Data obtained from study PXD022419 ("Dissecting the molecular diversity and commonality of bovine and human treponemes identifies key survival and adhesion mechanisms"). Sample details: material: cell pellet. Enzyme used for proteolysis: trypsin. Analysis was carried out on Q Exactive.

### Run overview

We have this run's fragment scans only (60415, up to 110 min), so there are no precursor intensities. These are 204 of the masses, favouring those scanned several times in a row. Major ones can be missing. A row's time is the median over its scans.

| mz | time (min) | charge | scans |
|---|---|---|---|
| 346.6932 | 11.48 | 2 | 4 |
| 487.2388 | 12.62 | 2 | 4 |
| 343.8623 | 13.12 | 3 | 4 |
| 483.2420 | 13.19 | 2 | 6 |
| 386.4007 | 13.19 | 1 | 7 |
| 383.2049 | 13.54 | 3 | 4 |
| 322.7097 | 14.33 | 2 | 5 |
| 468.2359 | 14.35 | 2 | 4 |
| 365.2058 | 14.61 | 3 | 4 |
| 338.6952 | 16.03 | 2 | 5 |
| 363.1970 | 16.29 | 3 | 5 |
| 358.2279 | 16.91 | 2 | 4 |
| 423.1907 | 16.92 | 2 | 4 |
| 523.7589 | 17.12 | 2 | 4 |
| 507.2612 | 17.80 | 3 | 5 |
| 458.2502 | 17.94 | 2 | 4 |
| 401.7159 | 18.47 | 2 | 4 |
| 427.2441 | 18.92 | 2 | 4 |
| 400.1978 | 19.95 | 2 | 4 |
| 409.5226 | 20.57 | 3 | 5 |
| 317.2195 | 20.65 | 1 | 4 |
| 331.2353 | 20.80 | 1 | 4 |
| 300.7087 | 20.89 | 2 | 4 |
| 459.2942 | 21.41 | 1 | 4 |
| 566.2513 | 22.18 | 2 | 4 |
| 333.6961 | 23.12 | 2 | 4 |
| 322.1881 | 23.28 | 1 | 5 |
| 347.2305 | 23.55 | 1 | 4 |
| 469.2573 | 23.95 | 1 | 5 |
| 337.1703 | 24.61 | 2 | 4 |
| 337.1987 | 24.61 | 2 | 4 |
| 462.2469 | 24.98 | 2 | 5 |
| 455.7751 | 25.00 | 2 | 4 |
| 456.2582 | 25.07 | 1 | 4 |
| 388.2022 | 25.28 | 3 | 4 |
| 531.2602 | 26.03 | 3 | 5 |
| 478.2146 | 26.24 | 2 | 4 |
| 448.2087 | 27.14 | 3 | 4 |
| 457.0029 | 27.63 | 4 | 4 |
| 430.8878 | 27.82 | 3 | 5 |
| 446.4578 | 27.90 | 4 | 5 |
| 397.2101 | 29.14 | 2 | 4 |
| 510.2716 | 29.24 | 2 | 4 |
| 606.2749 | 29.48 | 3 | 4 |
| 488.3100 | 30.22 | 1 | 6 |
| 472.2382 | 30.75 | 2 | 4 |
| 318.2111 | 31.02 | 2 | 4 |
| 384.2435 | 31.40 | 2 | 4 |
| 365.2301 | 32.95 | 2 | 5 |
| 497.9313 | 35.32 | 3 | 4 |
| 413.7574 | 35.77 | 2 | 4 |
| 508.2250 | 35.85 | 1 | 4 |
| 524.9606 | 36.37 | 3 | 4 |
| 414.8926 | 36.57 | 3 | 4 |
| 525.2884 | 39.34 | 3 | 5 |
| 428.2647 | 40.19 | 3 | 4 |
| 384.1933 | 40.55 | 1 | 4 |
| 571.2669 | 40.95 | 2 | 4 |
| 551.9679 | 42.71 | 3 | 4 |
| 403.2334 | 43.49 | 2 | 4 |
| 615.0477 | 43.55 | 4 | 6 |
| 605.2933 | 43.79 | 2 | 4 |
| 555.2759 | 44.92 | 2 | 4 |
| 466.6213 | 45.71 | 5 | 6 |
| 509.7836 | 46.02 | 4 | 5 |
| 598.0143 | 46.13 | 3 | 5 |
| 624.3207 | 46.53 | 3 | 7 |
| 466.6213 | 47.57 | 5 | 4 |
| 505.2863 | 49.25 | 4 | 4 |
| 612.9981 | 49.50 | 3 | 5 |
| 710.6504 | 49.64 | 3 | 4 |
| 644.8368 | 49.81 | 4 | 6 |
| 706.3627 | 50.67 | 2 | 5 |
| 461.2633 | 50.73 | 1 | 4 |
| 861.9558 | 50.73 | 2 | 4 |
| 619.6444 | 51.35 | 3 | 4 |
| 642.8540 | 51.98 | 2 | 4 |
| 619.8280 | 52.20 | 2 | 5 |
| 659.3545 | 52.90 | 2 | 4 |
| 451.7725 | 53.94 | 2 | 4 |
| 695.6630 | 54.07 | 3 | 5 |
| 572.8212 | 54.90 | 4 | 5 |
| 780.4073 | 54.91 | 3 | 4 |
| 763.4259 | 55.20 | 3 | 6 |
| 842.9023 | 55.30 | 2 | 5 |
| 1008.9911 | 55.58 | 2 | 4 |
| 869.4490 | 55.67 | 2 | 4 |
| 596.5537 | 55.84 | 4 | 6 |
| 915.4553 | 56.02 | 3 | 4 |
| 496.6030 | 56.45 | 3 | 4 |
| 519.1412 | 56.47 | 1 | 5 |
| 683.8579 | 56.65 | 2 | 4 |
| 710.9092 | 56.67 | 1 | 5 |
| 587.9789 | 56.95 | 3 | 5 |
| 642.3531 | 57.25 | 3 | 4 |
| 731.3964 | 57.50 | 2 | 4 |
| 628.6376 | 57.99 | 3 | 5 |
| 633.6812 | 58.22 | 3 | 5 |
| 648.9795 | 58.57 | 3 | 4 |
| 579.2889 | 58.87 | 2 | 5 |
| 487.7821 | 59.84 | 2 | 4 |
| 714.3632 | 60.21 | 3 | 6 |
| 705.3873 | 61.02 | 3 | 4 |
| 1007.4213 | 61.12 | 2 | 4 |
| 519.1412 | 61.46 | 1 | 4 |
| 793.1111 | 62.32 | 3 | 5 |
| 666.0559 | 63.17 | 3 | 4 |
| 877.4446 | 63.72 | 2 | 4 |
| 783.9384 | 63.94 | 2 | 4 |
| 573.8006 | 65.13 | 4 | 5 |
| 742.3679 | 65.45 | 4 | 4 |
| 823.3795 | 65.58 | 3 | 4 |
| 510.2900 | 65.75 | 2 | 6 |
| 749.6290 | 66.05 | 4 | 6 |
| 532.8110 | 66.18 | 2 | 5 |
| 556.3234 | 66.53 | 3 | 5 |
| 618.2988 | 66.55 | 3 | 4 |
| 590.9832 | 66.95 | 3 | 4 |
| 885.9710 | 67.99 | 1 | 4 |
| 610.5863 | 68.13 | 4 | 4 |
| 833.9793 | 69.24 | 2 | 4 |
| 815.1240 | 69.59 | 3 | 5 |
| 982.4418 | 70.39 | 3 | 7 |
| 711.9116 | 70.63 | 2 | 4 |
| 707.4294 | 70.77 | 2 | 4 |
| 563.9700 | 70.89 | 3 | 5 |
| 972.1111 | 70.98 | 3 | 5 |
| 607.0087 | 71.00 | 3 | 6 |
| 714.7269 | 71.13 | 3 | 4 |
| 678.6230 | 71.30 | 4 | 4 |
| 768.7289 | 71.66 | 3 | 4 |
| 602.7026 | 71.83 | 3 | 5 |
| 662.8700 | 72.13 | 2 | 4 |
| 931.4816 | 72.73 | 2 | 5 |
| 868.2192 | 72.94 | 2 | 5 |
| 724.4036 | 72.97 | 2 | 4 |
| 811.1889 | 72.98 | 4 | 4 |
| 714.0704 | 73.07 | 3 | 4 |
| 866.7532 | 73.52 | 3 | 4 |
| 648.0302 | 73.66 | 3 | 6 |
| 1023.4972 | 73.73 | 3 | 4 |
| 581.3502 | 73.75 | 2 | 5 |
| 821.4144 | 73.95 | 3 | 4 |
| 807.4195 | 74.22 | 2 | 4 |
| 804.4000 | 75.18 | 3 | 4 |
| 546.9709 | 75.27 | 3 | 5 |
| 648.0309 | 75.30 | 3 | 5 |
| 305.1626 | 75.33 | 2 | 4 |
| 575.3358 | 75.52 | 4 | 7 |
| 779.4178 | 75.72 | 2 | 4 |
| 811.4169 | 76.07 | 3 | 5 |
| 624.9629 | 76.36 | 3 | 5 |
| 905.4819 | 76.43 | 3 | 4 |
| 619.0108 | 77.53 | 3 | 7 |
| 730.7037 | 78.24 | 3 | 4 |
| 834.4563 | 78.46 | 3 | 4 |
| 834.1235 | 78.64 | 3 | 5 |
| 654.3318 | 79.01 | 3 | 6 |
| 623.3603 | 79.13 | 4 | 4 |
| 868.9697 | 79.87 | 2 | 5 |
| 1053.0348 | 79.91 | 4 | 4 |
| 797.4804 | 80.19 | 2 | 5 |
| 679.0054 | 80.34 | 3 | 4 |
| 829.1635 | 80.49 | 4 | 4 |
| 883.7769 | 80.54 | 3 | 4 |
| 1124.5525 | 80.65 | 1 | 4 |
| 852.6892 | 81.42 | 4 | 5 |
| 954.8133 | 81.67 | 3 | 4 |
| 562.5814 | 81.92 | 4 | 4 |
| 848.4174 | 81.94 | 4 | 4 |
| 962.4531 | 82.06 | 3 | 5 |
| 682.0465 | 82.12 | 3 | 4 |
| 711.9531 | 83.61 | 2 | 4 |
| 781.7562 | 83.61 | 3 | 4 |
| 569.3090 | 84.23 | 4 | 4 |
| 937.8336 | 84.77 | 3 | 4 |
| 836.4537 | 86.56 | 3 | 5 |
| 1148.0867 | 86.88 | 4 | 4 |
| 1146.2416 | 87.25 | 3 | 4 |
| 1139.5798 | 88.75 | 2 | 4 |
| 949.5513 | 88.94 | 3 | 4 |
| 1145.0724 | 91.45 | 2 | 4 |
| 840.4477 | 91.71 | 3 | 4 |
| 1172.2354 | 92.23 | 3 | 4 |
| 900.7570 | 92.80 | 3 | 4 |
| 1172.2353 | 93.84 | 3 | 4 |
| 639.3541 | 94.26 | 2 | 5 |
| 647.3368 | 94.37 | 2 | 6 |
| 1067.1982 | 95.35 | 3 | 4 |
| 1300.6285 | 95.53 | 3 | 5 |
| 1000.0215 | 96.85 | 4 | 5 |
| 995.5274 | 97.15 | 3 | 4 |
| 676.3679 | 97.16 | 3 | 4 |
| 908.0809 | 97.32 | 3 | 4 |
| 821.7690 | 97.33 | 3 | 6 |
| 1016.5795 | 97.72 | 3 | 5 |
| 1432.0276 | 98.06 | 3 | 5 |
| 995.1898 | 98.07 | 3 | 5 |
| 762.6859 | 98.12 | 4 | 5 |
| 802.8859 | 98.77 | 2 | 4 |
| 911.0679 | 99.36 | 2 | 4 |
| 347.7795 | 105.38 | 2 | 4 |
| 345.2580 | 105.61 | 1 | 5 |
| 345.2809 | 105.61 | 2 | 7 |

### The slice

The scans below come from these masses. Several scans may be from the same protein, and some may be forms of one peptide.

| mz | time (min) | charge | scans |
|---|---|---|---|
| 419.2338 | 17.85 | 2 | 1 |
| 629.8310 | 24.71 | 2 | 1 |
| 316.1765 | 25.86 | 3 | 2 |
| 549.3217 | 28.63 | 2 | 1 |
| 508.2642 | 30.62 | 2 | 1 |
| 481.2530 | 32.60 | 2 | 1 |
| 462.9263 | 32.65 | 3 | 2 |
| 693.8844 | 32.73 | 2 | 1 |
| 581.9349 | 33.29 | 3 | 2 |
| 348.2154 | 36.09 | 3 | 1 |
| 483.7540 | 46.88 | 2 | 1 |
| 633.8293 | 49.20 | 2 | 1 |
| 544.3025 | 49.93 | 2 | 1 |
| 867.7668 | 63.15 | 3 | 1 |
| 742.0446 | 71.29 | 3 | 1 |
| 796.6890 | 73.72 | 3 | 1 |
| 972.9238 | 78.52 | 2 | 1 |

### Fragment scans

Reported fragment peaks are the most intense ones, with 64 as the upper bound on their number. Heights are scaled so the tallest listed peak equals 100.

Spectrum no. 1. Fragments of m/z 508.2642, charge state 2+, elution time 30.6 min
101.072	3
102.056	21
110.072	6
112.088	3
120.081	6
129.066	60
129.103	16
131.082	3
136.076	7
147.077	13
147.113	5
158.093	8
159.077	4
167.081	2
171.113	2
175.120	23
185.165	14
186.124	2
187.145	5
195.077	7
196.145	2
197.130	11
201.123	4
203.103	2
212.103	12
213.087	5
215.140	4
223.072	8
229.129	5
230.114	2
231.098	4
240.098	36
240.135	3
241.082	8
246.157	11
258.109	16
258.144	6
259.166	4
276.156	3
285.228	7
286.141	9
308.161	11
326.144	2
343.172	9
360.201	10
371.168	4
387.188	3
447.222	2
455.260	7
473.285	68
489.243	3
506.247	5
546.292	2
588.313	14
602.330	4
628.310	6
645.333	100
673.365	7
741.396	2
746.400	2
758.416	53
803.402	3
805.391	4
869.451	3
Fragment annotation:
175.120: y1
246.157: y2
360.201: y3
473.285: y4
588.313: y5
645.333: y6
758.416: y7
258.109: b2
158.093: y1-NH3
229.129: y2-NH3
343.172: y3-NH3
628.310: y6-NH3
741.396: y7-NH3
869.451: y8-NH3
240.098: b2-H2O
241.082: b2-NH3
102.056: a1
230.114: a2
171.113: int(IG)
286.141: int(IGD)
101.072: Imm-Q
112.088: Imm-R-NH3
Top hit: EQIGDLNAR
Probability correct: 0.99
Protein: ABC transporter ATP-binding protein (FUT82_11465, A0AAE6IUS2, Treponema phagedenis)

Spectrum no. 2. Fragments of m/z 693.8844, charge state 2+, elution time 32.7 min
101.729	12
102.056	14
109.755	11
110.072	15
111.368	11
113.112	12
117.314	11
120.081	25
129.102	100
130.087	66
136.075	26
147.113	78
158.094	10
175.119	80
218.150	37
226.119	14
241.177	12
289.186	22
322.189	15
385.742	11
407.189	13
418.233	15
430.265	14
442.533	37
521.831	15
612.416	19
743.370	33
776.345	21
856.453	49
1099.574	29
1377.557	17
Fragment annotation:
147.113: y1
218.150: y2
289.186: y3
418.233: y4
743.370: b7
856.453: b8
129.102: y1-H2O
130.087: y1-NH3
102.056: Imm-E
Top hit: IGASREEIIEAAK
Probability correct: 0.99
Protein: ABC transporter ATP-binding protein (FUT82_11465, A0AAE6IUS2, Treponema phagedenis)

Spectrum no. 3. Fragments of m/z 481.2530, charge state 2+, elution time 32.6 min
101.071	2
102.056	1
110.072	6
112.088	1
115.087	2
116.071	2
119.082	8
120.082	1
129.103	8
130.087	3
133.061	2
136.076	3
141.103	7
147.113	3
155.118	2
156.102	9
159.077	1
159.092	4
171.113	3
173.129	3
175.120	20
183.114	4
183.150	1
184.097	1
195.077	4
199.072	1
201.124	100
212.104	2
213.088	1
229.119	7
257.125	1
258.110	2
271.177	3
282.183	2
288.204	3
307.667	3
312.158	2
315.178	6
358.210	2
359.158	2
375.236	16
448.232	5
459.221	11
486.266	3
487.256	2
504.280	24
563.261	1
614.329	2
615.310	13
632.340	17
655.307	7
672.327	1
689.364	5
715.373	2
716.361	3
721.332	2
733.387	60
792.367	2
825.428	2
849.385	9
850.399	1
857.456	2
Fragment annotation:
175.120: y1
288.204: y2
375.236: y3
504.280: y4
632.340: y5
733.387: y6
229.119: b2
271.177: y2-NH3
358.210: y3-NH3
486.266: y4-H2O
487.256: y4-NH3
614.329: y5-H2O
615.310: y5-NH3
307.667: y5-H2O²⁺
715.373: y6-H2O
716.361: y6-NH3
312.158: b3-H2O
201.124: a2
258.110: int(QE)
359.158: int(TQE)
101.071: Imm-Q
102.056: Imm-E
112.088: Imm-R-NH3
Top hit: DITQESLR
Probability correct: 0.99
Protein: ABC transporter ATP-binding protein (FUT82_11465, A0AAE6IUS2, Treponema phagedenis)
Probable co-eluting peptide: IGASADWSR, charge 2, m/z 481.74; its peaks: b2 171.113, y3 448.232, y4 563.261, y6 721.332, y7 792.367, y8 849.385

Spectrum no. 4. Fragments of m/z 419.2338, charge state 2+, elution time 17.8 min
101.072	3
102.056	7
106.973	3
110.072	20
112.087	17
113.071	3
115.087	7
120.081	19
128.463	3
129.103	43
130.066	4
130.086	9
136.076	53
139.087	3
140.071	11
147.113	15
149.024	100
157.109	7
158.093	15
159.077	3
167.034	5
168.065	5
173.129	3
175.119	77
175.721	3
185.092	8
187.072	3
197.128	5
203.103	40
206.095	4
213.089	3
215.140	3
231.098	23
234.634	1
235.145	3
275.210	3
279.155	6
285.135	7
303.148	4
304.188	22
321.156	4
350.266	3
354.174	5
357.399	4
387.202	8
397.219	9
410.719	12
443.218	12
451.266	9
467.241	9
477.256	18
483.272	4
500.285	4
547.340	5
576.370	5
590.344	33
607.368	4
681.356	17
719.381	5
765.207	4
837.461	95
Fragment annotation: nothing assigned
Top hit: no reliable match

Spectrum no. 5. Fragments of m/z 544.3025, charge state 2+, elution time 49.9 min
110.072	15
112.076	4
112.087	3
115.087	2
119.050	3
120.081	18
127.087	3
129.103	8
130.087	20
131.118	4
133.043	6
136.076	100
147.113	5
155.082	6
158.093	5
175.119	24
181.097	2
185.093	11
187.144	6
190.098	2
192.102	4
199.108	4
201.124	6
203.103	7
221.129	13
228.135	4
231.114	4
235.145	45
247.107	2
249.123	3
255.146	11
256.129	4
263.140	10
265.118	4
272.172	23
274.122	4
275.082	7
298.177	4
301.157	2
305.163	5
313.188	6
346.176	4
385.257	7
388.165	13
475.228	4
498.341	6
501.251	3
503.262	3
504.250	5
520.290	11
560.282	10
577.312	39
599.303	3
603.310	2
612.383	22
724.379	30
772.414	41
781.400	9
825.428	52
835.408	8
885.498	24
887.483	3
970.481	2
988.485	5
Fragment annotation:
175.119: y1
272.172: y2
385.257: y3
498.341: y4
612.383: y5
772.414: y6
885.498: y7
203.103: b2
158.093: y1-NH3
255.146: y2-NH3
185.093: b2-H2O
298.177: b3-H2O
388.165: int(LC[Carbamidomethyl]N)
501.251: int(LC[Carbamidomethyl]NL)
112.087: Imm-R-NH3
133.043: Imm-C(cam)
Top hit: TTLC[Carbamidomethyl]NLIPR
Probability correct: 0.99
Protein: ABC transporter ATP-binding protein (FUT82_11465, A0AAE6IUS2, Treponema phagedenis)
Probable co-eluting peptide: VYTFGPTFR, charge 2, m/z 544.28; its peaks: b2 263.140, y4 520.290, y5 577.312, y6 724.379, y7 825.428, y8 988.485

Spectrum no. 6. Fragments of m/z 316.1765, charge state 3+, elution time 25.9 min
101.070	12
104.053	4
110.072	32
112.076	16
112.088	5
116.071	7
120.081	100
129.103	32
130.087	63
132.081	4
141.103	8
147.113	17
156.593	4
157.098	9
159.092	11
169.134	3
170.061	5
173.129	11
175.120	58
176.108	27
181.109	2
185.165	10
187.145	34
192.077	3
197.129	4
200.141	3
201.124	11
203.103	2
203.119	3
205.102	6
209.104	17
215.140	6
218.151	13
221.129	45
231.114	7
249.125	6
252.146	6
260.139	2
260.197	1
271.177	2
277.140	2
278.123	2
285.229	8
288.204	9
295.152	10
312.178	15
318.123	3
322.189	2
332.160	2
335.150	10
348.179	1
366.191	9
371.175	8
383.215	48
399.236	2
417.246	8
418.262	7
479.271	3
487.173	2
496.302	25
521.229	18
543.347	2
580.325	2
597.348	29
Fragment annotation:
175.120: y1
312.178: y2
156.593: y2²⁺
383.215: y3
496.302: y4
597.348: y5
203.103: b2
295.152: y2-NH3
366.191: y3-NH3
479.271: y4-NH3
580.325: y5-NH3
332.160: b3-H2O
181.109: int(AH-CO)
187.145: int(TI-CO)
197.129: int(TI-H2O)
209.104: int(AH)
215.140: int(TI)
221.129: int(TF-CO)
231.114: int(TF-H2O)
249.125: int(TF)
322.189: int(IAH)
110.072: Imm-H
112.088: Imm-R-NH3
120.081: Imm-F
Top hit: TTFTIAHR
Probability correct: 0.99
Protein: ABC transporter ATP-binding protein (FUT82_11465, A0AAE6IUS2, Treponema phagedenis)

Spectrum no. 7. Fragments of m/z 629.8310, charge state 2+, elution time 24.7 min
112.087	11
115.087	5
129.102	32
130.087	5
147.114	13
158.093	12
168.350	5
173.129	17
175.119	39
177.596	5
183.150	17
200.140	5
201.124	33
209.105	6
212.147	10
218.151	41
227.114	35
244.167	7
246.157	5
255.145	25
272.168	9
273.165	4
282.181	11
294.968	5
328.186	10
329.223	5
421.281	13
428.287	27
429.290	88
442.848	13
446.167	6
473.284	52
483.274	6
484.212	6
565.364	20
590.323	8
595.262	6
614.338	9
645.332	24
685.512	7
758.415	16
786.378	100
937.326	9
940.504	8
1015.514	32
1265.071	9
Compared with scan 1, the neutral mass is about 243.13 Da heavier. Recurring here: scan 1's y1, y2, y4, y6 and y7.
Fragment annotation:
175.119: y1
246.157: y2
473.284: y4
645.332: y6
758.415: y7
1015.514: y9
786.378: b7
158.093: y1-NH3
227.114: b2-NH3
484.212: b4-NH3
112.087: Imm-R-NH3
Top hit: SREQIGDLNAR
Probability correct: 0.99
Protein: ABC transporter ATP-binding protein (FUT82_11465, A0AAE6IUS2, Treponema phagedenis)

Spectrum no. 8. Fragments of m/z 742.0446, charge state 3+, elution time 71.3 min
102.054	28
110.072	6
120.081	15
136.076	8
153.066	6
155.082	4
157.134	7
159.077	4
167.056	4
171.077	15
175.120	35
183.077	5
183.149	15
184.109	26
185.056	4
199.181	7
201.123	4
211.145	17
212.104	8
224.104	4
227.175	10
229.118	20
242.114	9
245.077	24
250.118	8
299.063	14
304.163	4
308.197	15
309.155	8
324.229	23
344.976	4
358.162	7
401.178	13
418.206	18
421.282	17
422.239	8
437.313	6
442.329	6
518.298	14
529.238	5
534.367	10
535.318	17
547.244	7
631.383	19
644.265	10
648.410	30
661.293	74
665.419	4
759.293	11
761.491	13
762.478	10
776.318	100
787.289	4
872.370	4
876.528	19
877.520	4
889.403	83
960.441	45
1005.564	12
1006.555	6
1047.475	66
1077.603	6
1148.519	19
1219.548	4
Fragment annotation:
175.120: y1
304.163: y2
418.206: y3
547.244: y4
661.293: y5
776.318: y6
889.403: y7
960.441: y8
1047.475: y9
1148.519: y10
1219.548: y11
212.104: b2
309.155: b3
422.239: b4
535.318: b5
648.410: b6
761.491: b7
876.528: b8
1005.564: b9
401.178: y3-NH3
529.238: y4-H2O
644.265: y5-NH3
759.293: y6-NH3
872.370: y7-NH3
518.298: b5-NH3
631.383: b6-NH3
184.109: a2
159.077: int(SA)
183.149: int(PI-CO)
199.181: int(IL-CO)
201.123: int(LD-CO)
211.145: int(PI)
227.175: int(IL)
229.118: int(LD)
245.077: int(DE)
308.197: int(PPI)
324.229: int(PIL)
358.162: int(LDE)
421.282: int(PPIL)
437.313: int(PILI)
534.367: int(PPILI)
102.054: Imm-E
Top hit: NPPILILDEATSALDNENER
Probability correct: 0.99
Protein: ABC transporter ATP-binding protein (FUT82_11465, A0AAE6IUS2, Treponema phagedenis)

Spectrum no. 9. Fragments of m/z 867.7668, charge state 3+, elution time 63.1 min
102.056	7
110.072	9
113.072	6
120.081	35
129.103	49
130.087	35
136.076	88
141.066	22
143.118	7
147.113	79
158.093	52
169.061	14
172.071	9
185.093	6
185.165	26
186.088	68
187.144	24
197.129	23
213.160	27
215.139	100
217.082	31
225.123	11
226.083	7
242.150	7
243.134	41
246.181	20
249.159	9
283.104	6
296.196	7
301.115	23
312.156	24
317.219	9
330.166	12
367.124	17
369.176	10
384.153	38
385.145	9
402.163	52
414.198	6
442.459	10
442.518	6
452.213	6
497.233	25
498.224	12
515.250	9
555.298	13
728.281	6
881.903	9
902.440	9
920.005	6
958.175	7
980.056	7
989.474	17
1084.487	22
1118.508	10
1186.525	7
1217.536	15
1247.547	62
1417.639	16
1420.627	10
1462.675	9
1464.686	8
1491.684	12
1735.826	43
Fragment annotation:
147.113: y1
902.440: y8
989.474: y9
1118.508: y10
1247.547: y11
186.088: b2
301.115: b3
402.163: b4
515.250: b5
129.103: y1-H2O
130.087: y1-NH3
169.061: b2-NH3
283.104: b3-H2O
384.153: b4-H2O
497.233: b5-H2O
498.224: b5-NH3
158.093: a2
312.156: int(DTI-H2O)
330.166: int(DTI)
414.198: int(ENGI)
102.056: Imm-E
110.072: Imm-H
Top hit: NADTILVLTENGIEESGSHETLMK
Probability correct: 0.90
Protein: ABC transporter ATP-binding protein (FUT82_11465, A0AAE6IUS2, Treponema phagedenis)

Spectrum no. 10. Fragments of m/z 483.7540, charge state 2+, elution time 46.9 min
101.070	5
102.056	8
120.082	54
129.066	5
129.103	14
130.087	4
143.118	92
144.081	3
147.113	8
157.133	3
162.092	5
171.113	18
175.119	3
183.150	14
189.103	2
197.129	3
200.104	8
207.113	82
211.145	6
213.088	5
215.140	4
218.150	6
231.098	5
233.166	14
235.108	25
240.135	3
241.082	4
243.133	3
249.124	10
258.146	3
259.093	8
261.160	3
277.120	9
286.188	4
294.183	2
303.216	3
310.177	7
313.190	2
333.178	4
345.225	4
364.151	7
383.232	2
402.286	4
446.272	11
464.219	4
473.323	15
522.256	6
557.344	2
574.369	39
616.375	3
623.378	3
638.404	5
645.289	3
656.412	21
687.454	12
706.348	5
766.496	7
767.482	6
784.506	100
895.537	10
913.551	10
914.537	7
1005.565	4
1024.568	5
Fragment annotation:
147.113: y1
218.150: y2
333.178: y3
464.219: y4
706.348: y6
261.160: b2
129.103: y1-H2O
130.087: y1-NH3
233.166: a2
102.056: Imm-E
120.082: Imm-F
Top hit: FIEIMDAK
Probability correct: 0.90
Protein: ABC transporter ATP-binding protein (FUT82_11465, A0AAE6IUS2, Treponema phagedenis)
Probable co-eluting peptide: GLSFEEPLTAVRK, charge 3, m/z 482.94; its peaks: b2 171.113, b3 258.146, y2 303.216, y3 402.286, y4 473.323, y5 574.369, y6 687.454, y7 784.506, y8 913.551

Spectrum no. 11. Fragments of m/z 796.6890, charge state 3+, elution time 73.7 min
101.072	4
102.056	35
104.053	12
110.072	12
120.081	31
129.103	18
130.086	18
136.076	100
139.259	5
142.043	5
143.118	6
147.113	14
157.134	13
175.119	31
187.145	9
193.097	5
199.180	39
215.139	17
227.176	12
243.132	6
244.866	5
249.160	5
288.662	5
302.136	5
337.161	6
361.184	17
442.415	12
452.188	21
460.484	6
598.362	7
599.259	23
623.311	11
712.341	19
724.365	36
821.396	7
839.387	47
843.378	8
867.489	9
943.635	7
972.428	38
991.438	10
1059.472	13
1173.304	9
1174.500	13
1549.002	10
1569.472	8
Fragment annotation:
175.119: y1
361.184: y3
623.311: y5
724.365: y6
839.387: y7
1059.472: y9
1174.500: y10
337.161: b4
452.188: b5
599.259: b6
712.341: b7
843.378: b8
972.428: b9
101.072: a2
215.139: int(EL-CO)
243.132: int(EL)
102.056: Imm-E
104.053: Imm-M
110.072: Imm-H
120.081: Imm-F
136.076: Imm-Y
Top hit: AGAHDFIMELEDGYDTYVGER
Probability correct: 0.99
Protein: ABC transporter ATP-binding protein (FUT82_11465, A0AAE6IUS2, Treponema phagedenis)

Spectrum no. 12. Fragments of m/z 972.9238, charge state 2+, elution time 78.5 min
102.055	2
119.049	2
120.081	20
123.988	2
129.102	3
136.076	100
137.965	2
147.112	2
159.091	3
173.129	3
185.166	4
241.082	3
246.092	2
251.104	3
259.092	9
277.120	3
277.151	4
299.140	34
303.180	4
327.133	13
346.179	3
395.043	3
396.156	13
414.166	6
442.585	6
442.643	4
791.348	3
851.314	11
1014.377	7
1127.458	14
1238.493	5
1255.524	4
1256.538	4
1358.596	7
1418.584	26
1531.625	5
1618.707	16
Fragment annotation:
851.314: y7
1014.377: y8
1127.458: y9
1255.524: y10
1418.584: y11
1618.707: y13
327.133: b2
414.166: b3
1238.493: y10-NH3
396.156: b3-H2O
299.140: a2
251.104: int(YS)
102.055: Imm-E
120.081: Imm-F
136.076: Imm-Y
1256.538: y10 M+1
Top hit: YYSLYQLYGQGYFEE with a sodium ion in place of a proton (+21.982 Da) (unlocalised)
Probability correct: 0.90
Protein: ABC transporter ATP-binding protein (FUT82_11465, A0AAE6IUS2, Treponema phagedenis)

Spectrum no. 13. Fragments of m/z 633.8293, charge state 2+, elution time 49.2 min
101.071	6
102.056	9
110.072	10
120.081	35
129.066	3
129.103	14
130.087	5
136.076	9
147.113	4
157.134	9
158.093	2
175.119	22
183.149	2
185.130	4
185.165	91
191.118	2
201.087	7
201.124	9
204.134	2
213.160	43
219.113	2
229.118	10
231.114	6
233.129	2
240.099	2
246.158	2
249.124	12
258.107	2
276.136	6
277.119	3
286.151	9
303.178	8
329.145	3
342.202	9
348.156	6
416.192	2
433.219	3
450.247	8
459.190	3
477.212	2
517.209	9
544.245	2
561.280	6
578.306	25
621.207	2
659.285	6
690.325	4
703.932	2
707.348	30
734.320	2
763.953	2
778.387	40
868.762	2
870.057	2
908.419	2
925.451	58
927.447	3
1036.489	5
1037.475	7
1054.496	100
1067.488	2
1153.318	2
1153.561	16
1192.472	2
Fragment annotation:
175.119: y1
303.178: y2
450.247: y3
578.306: y4
707.348: y5
778.387: y6
925.451: y7
1054.496: y8
1153.561: y9
213.160: b2
342.202: b3
158.093: y1-NH3
286.151: y2-NH3
433.219: y3-NH3
561.280: y4-NH3
690.325: y5-NH3
908.419: y7-NH3
1036.489: y8-H2O
1037.475: y8-NH3
185.165: a2
191.118: int(FA-CO)
201.087: int(AE)
201.124: int(VE-CO)
219.113: int(FA)
229.118: int(VE)
240.099: int(EQ-H2O)
249.124: int(EF-CO)
258.107: int(EQ)
276.136: int(QF)
277.119: int(EF)
329.145: int(AEQ)
348.156: int(EFA)
101.071: Imm-Q
102.056: Imm-E
120.081: Imm-F
Top hit: IVEFAEQFQR
Probability correct: 0.99
Protein: ABC transporter ATP-binding protein (FUT82_11465, A0AAE6IUS2, Treponema phagedenis)

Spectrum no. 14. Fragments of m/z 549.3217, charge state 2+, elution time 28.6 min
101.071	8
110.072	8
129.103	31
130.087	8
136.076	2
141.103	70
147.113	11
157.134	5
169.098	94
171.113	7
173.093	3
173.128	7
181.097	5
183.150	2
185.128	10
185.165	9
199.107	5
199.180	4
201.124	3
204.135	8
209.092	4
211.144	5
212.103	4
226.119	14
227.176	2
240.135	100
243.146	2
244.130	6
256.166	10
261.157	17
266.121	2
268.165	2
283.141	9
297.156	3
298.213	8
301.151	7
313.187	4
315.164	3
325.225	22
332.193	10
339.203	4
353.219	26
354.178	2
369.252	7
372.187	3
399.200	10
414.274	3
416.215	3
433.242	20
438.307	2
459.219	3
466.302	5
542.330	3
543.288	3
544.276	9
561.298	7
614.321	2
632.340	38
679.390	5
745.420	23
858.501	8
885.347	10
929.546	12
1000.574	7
Fragment annotation:
147.113: y1
261.157: y2
332.193: y3
433.242: y4
561.298: y5
632.340: y6
745.420: y7
858.501: y8
929.546: y9
1000.574: y10
169.098: b2
240.135: b3
353.219: b4
466.302: b5
129.103: y1-H2O
130.087: y1-NH3
243.146: y2-H2O
244.130: y2-NH3
315.164: y3-NH3
416.215: y4-NH3
543.288: y5-H2O
544.276: y5-NH3
614.321: y6-H2O
141.103: a2
325.225: a4
438.307: a5
157.134: int(AL-CO)
173.093: int(TA)
185.128: int(AL)
199.180: int(LI-CO)
227.176: int(LI)
256.166: int(AAL)
283.141: int(AQT-H2O)
298.213: int(ALI)
301.151: int(AQT)
313.187: int(IAQ)
369.252: int(AALI)
372.187: int(AQTA)
101.071: Imm-Q
Top hit: PAALIAQTANK
Probability correct: 0.90

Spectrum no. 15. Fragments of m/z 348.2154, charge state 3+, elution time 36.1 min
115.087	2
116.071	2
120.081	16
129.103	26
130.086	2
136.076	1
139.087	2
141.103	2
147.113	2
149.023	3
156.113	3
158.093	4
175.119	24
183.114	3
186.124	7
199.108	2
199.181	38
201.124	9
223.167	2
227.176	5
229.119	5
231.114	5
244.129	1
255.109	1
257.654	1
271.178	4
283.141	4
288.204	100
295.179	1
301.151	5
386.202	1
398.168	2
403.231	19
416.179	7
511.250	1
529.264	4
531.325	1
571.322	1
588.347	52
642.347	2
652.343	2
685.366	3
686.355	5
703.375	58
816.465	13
Fragment annotation:
175.119: y1
288.204: y2
403.231: y3
531.325: y4
588.347: y5
703.375: y6
816.465: y7
227.176: b2
158.093: y1-NH3
271.178: y2-NH3
386.202: y3-NH3
257.654: y4-NH3²⁺
571.322: y5-NH3
685.366: y6-H2O
686.355: y6-NH3
199.181: a2
186.124: int(GK)
201.124: int(LD-CO)
229.119: int(LD)
244.129: int(KD)
301.151: int(DGK)
416.179: int(DGKD)
Top hit: ILLDGKDIR
Probability correct: 0.99
Protein: ABC transporter ATP-binding protein (FUT82_11465, A0AAE6IUS2, Treponema phagedenis)

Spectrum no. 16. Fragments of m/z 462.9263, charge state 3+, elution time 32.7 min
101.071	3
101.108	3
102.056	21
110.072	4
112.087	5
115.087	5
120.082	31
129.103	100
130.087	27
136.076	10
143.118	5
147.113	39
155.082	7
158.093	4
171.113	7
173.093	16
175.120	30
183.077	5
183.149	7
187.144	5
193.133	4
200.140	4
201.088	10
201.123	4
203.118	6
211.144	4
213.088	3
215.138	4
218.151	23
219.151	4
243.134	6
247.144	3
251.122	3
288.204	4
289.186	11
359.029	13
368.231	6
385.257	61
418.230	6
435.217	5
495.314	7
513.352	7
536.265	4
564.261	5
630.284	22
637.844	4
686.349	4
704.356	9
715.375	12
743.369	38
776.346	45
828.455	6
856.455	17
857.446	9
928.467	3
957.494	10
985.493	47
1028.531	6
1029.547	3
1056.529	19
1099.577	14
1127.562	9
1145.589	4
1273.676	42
The same neutral mass as scan 2, in a different charge state and at about the same time. The peaks in common include scan 2's b7, b8, y1, y2, y3 and y4.
Fragment annotation:
147.113: y1
218.151: y2
289.186: y3
418.230: y4
1273.676: y12
171.113: b2
743.369: b7
856.455: b8
129.103: y1-H2O
130.087: y1-NH3
200.140: y2-H2O
201.123: y2-NH3
143.118: a2
715.375: a7
828.455: a8
101.108: Imm-K
102.056: Imm-E
112.087: Imm-R-NH3
219.151: y2 M+1
Top hit: IGASREEIIEAAK
Probability correct: 0.99
Protein: ABC transporter ATP-binding protein (FUT82_11465, A0AAE6IUS2, Treponema phagedenis)

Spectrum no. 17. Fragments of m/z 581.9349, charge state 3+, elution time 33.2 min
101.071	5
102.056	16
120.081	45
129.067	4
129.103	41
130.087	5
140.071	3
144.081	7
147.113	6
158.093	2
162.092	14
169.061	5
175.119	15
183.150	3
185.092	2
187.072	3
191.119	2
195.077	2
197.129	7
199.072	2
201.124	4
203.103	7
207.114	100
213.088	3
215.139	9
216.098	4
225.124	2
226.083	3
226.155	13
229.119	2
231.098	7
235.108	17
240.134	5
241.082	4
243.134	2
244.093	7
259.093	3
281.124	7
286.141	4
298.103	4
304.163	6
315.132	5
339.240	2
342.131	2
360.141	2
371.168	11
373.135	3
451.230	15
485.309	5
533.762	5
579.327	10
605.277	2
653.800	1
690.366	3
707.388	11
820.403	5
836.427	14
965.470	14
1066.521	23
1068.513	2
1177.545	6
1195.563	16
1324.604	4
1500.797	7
Fragment annotation:
175.119: y1
304.163: y2
451.230: y3
579.327: y4
707.388: y5
836.427: y6
965.470: y7
1066.521: y8
533.762: y8²⁺
1195.563: y9
1324.604: y10
235.108: b2
158.093: y1-NH3
1177.545: y9-H2O
653.800: y10-H2O²⁺
207.114: a2
203.103: int(ET-CO)
213.088: int(ET-H2O)
216.098: int(NE-CO)
226.083: int(NE-H2O)
231.098: int(ET)
241.082: int(EE-H2O)
244.093: int(NE)
259.093: int(EE)
315.132: int(ANE)
342.131: int(EET-H2O)
360.141: int(EET)
373.135: int(NEE)
101.071: Imm-Q
102.056: Imm-E
120.081: Imm-F
Top hit: SFANEETEEQKFER
Probability correct: 0.99
Protein: ABC transporter ATP-binding protein (FUT82_11465, A0AAE6IUS2, Treponema phagedenis)

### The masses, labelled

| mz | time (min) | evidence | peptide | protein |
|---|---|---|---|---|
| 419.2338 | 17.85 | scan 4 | not assigned | - |
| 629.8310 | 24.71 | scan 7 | SREQIGDLNAR | ABC transporter ATP-binding protein (A0AAE6IUS2) |
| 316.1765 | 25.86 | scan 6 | TTFTIAHR | ABC transporter ATP-binding protein (A0AAE6IUS2) |
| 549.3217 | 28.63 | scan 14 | PAALIAQTANK | - |
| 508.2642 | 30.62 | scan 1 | EQIGDLNAR | ABC transporter ATP-binding protein (A0AAE6IUS2) |
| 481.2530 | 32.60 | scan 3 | DITQESLR | ABC transporter ATP-binding protein (A0AAE6IUS2) |
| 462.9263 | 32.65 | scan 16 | IGASREEIIEAAK | ABC transporter ATP-binding protein (A0AAE6IUS2) |
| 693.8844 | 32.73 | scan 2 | IGASREEIIEAAK | ABC transporter ATP-binding protein (A0AAE6IUS2) |
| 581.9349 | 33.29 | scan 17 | SFANEETEEQKFER | ABC transporter ATP-binding protein (A0AAE6IUS2) |
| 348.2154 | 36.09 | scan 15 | ILLDGKDIR | ABC transporter ATP-binding protein (A0AAE6IUS2) |
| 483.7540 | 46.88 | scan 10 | FIEIMDAK | ABC transporter ATP-binding protein (A0AAE6IUS2) |
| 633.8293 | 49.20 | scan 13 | IVEFAEQFQR | ABC transporter ATP-binding protein (A0AAE6IUS2) |
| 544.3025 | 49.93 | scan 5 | TTLC[Carbamidomethyl]NLIPR | ABC transporter ATP-binding protein (A0AAE6IUS2) |
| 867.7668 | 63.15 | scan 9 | NADTILVLTENGIEESGSHETLMK | ABC transporter ATP-binding protein (A0AAE6IUS2) |
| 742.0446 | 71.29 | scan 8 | NPPILILDEATSALDNENER | ABC transporter ATP-binding protein (A0AAE6IUS2) |
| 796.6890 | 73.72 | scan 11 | AGAHDFIMELEDGYDTYVGER | ABC transporter ATP-binding protein (A0AAE6IUS2) |
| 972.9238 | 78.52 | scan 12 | YYSLYQLYGQGYFEE with a sodium ion in place of a proton (+21.982 Da) (unlocalised) | ABC transporter ATP-binding protein (A0AAE6IUS2) |

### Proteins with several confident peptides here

- Scans 1, 2, 3, 5, 6, 7, 8, 9, 10, 11, 12, 13, 15, 16 and 17: 14 peptides of ABC transporter ATP-binding protein (FUT82_11465, A0AAE6IUS2, Treponema phagedenis). These scans cover residues 200-210, 223-236, 305-314, 322-329, 389-397, 406-422, 448-460, 462-482, 503-522, 536-543, 549-572 and 577-591 of its 591 residues.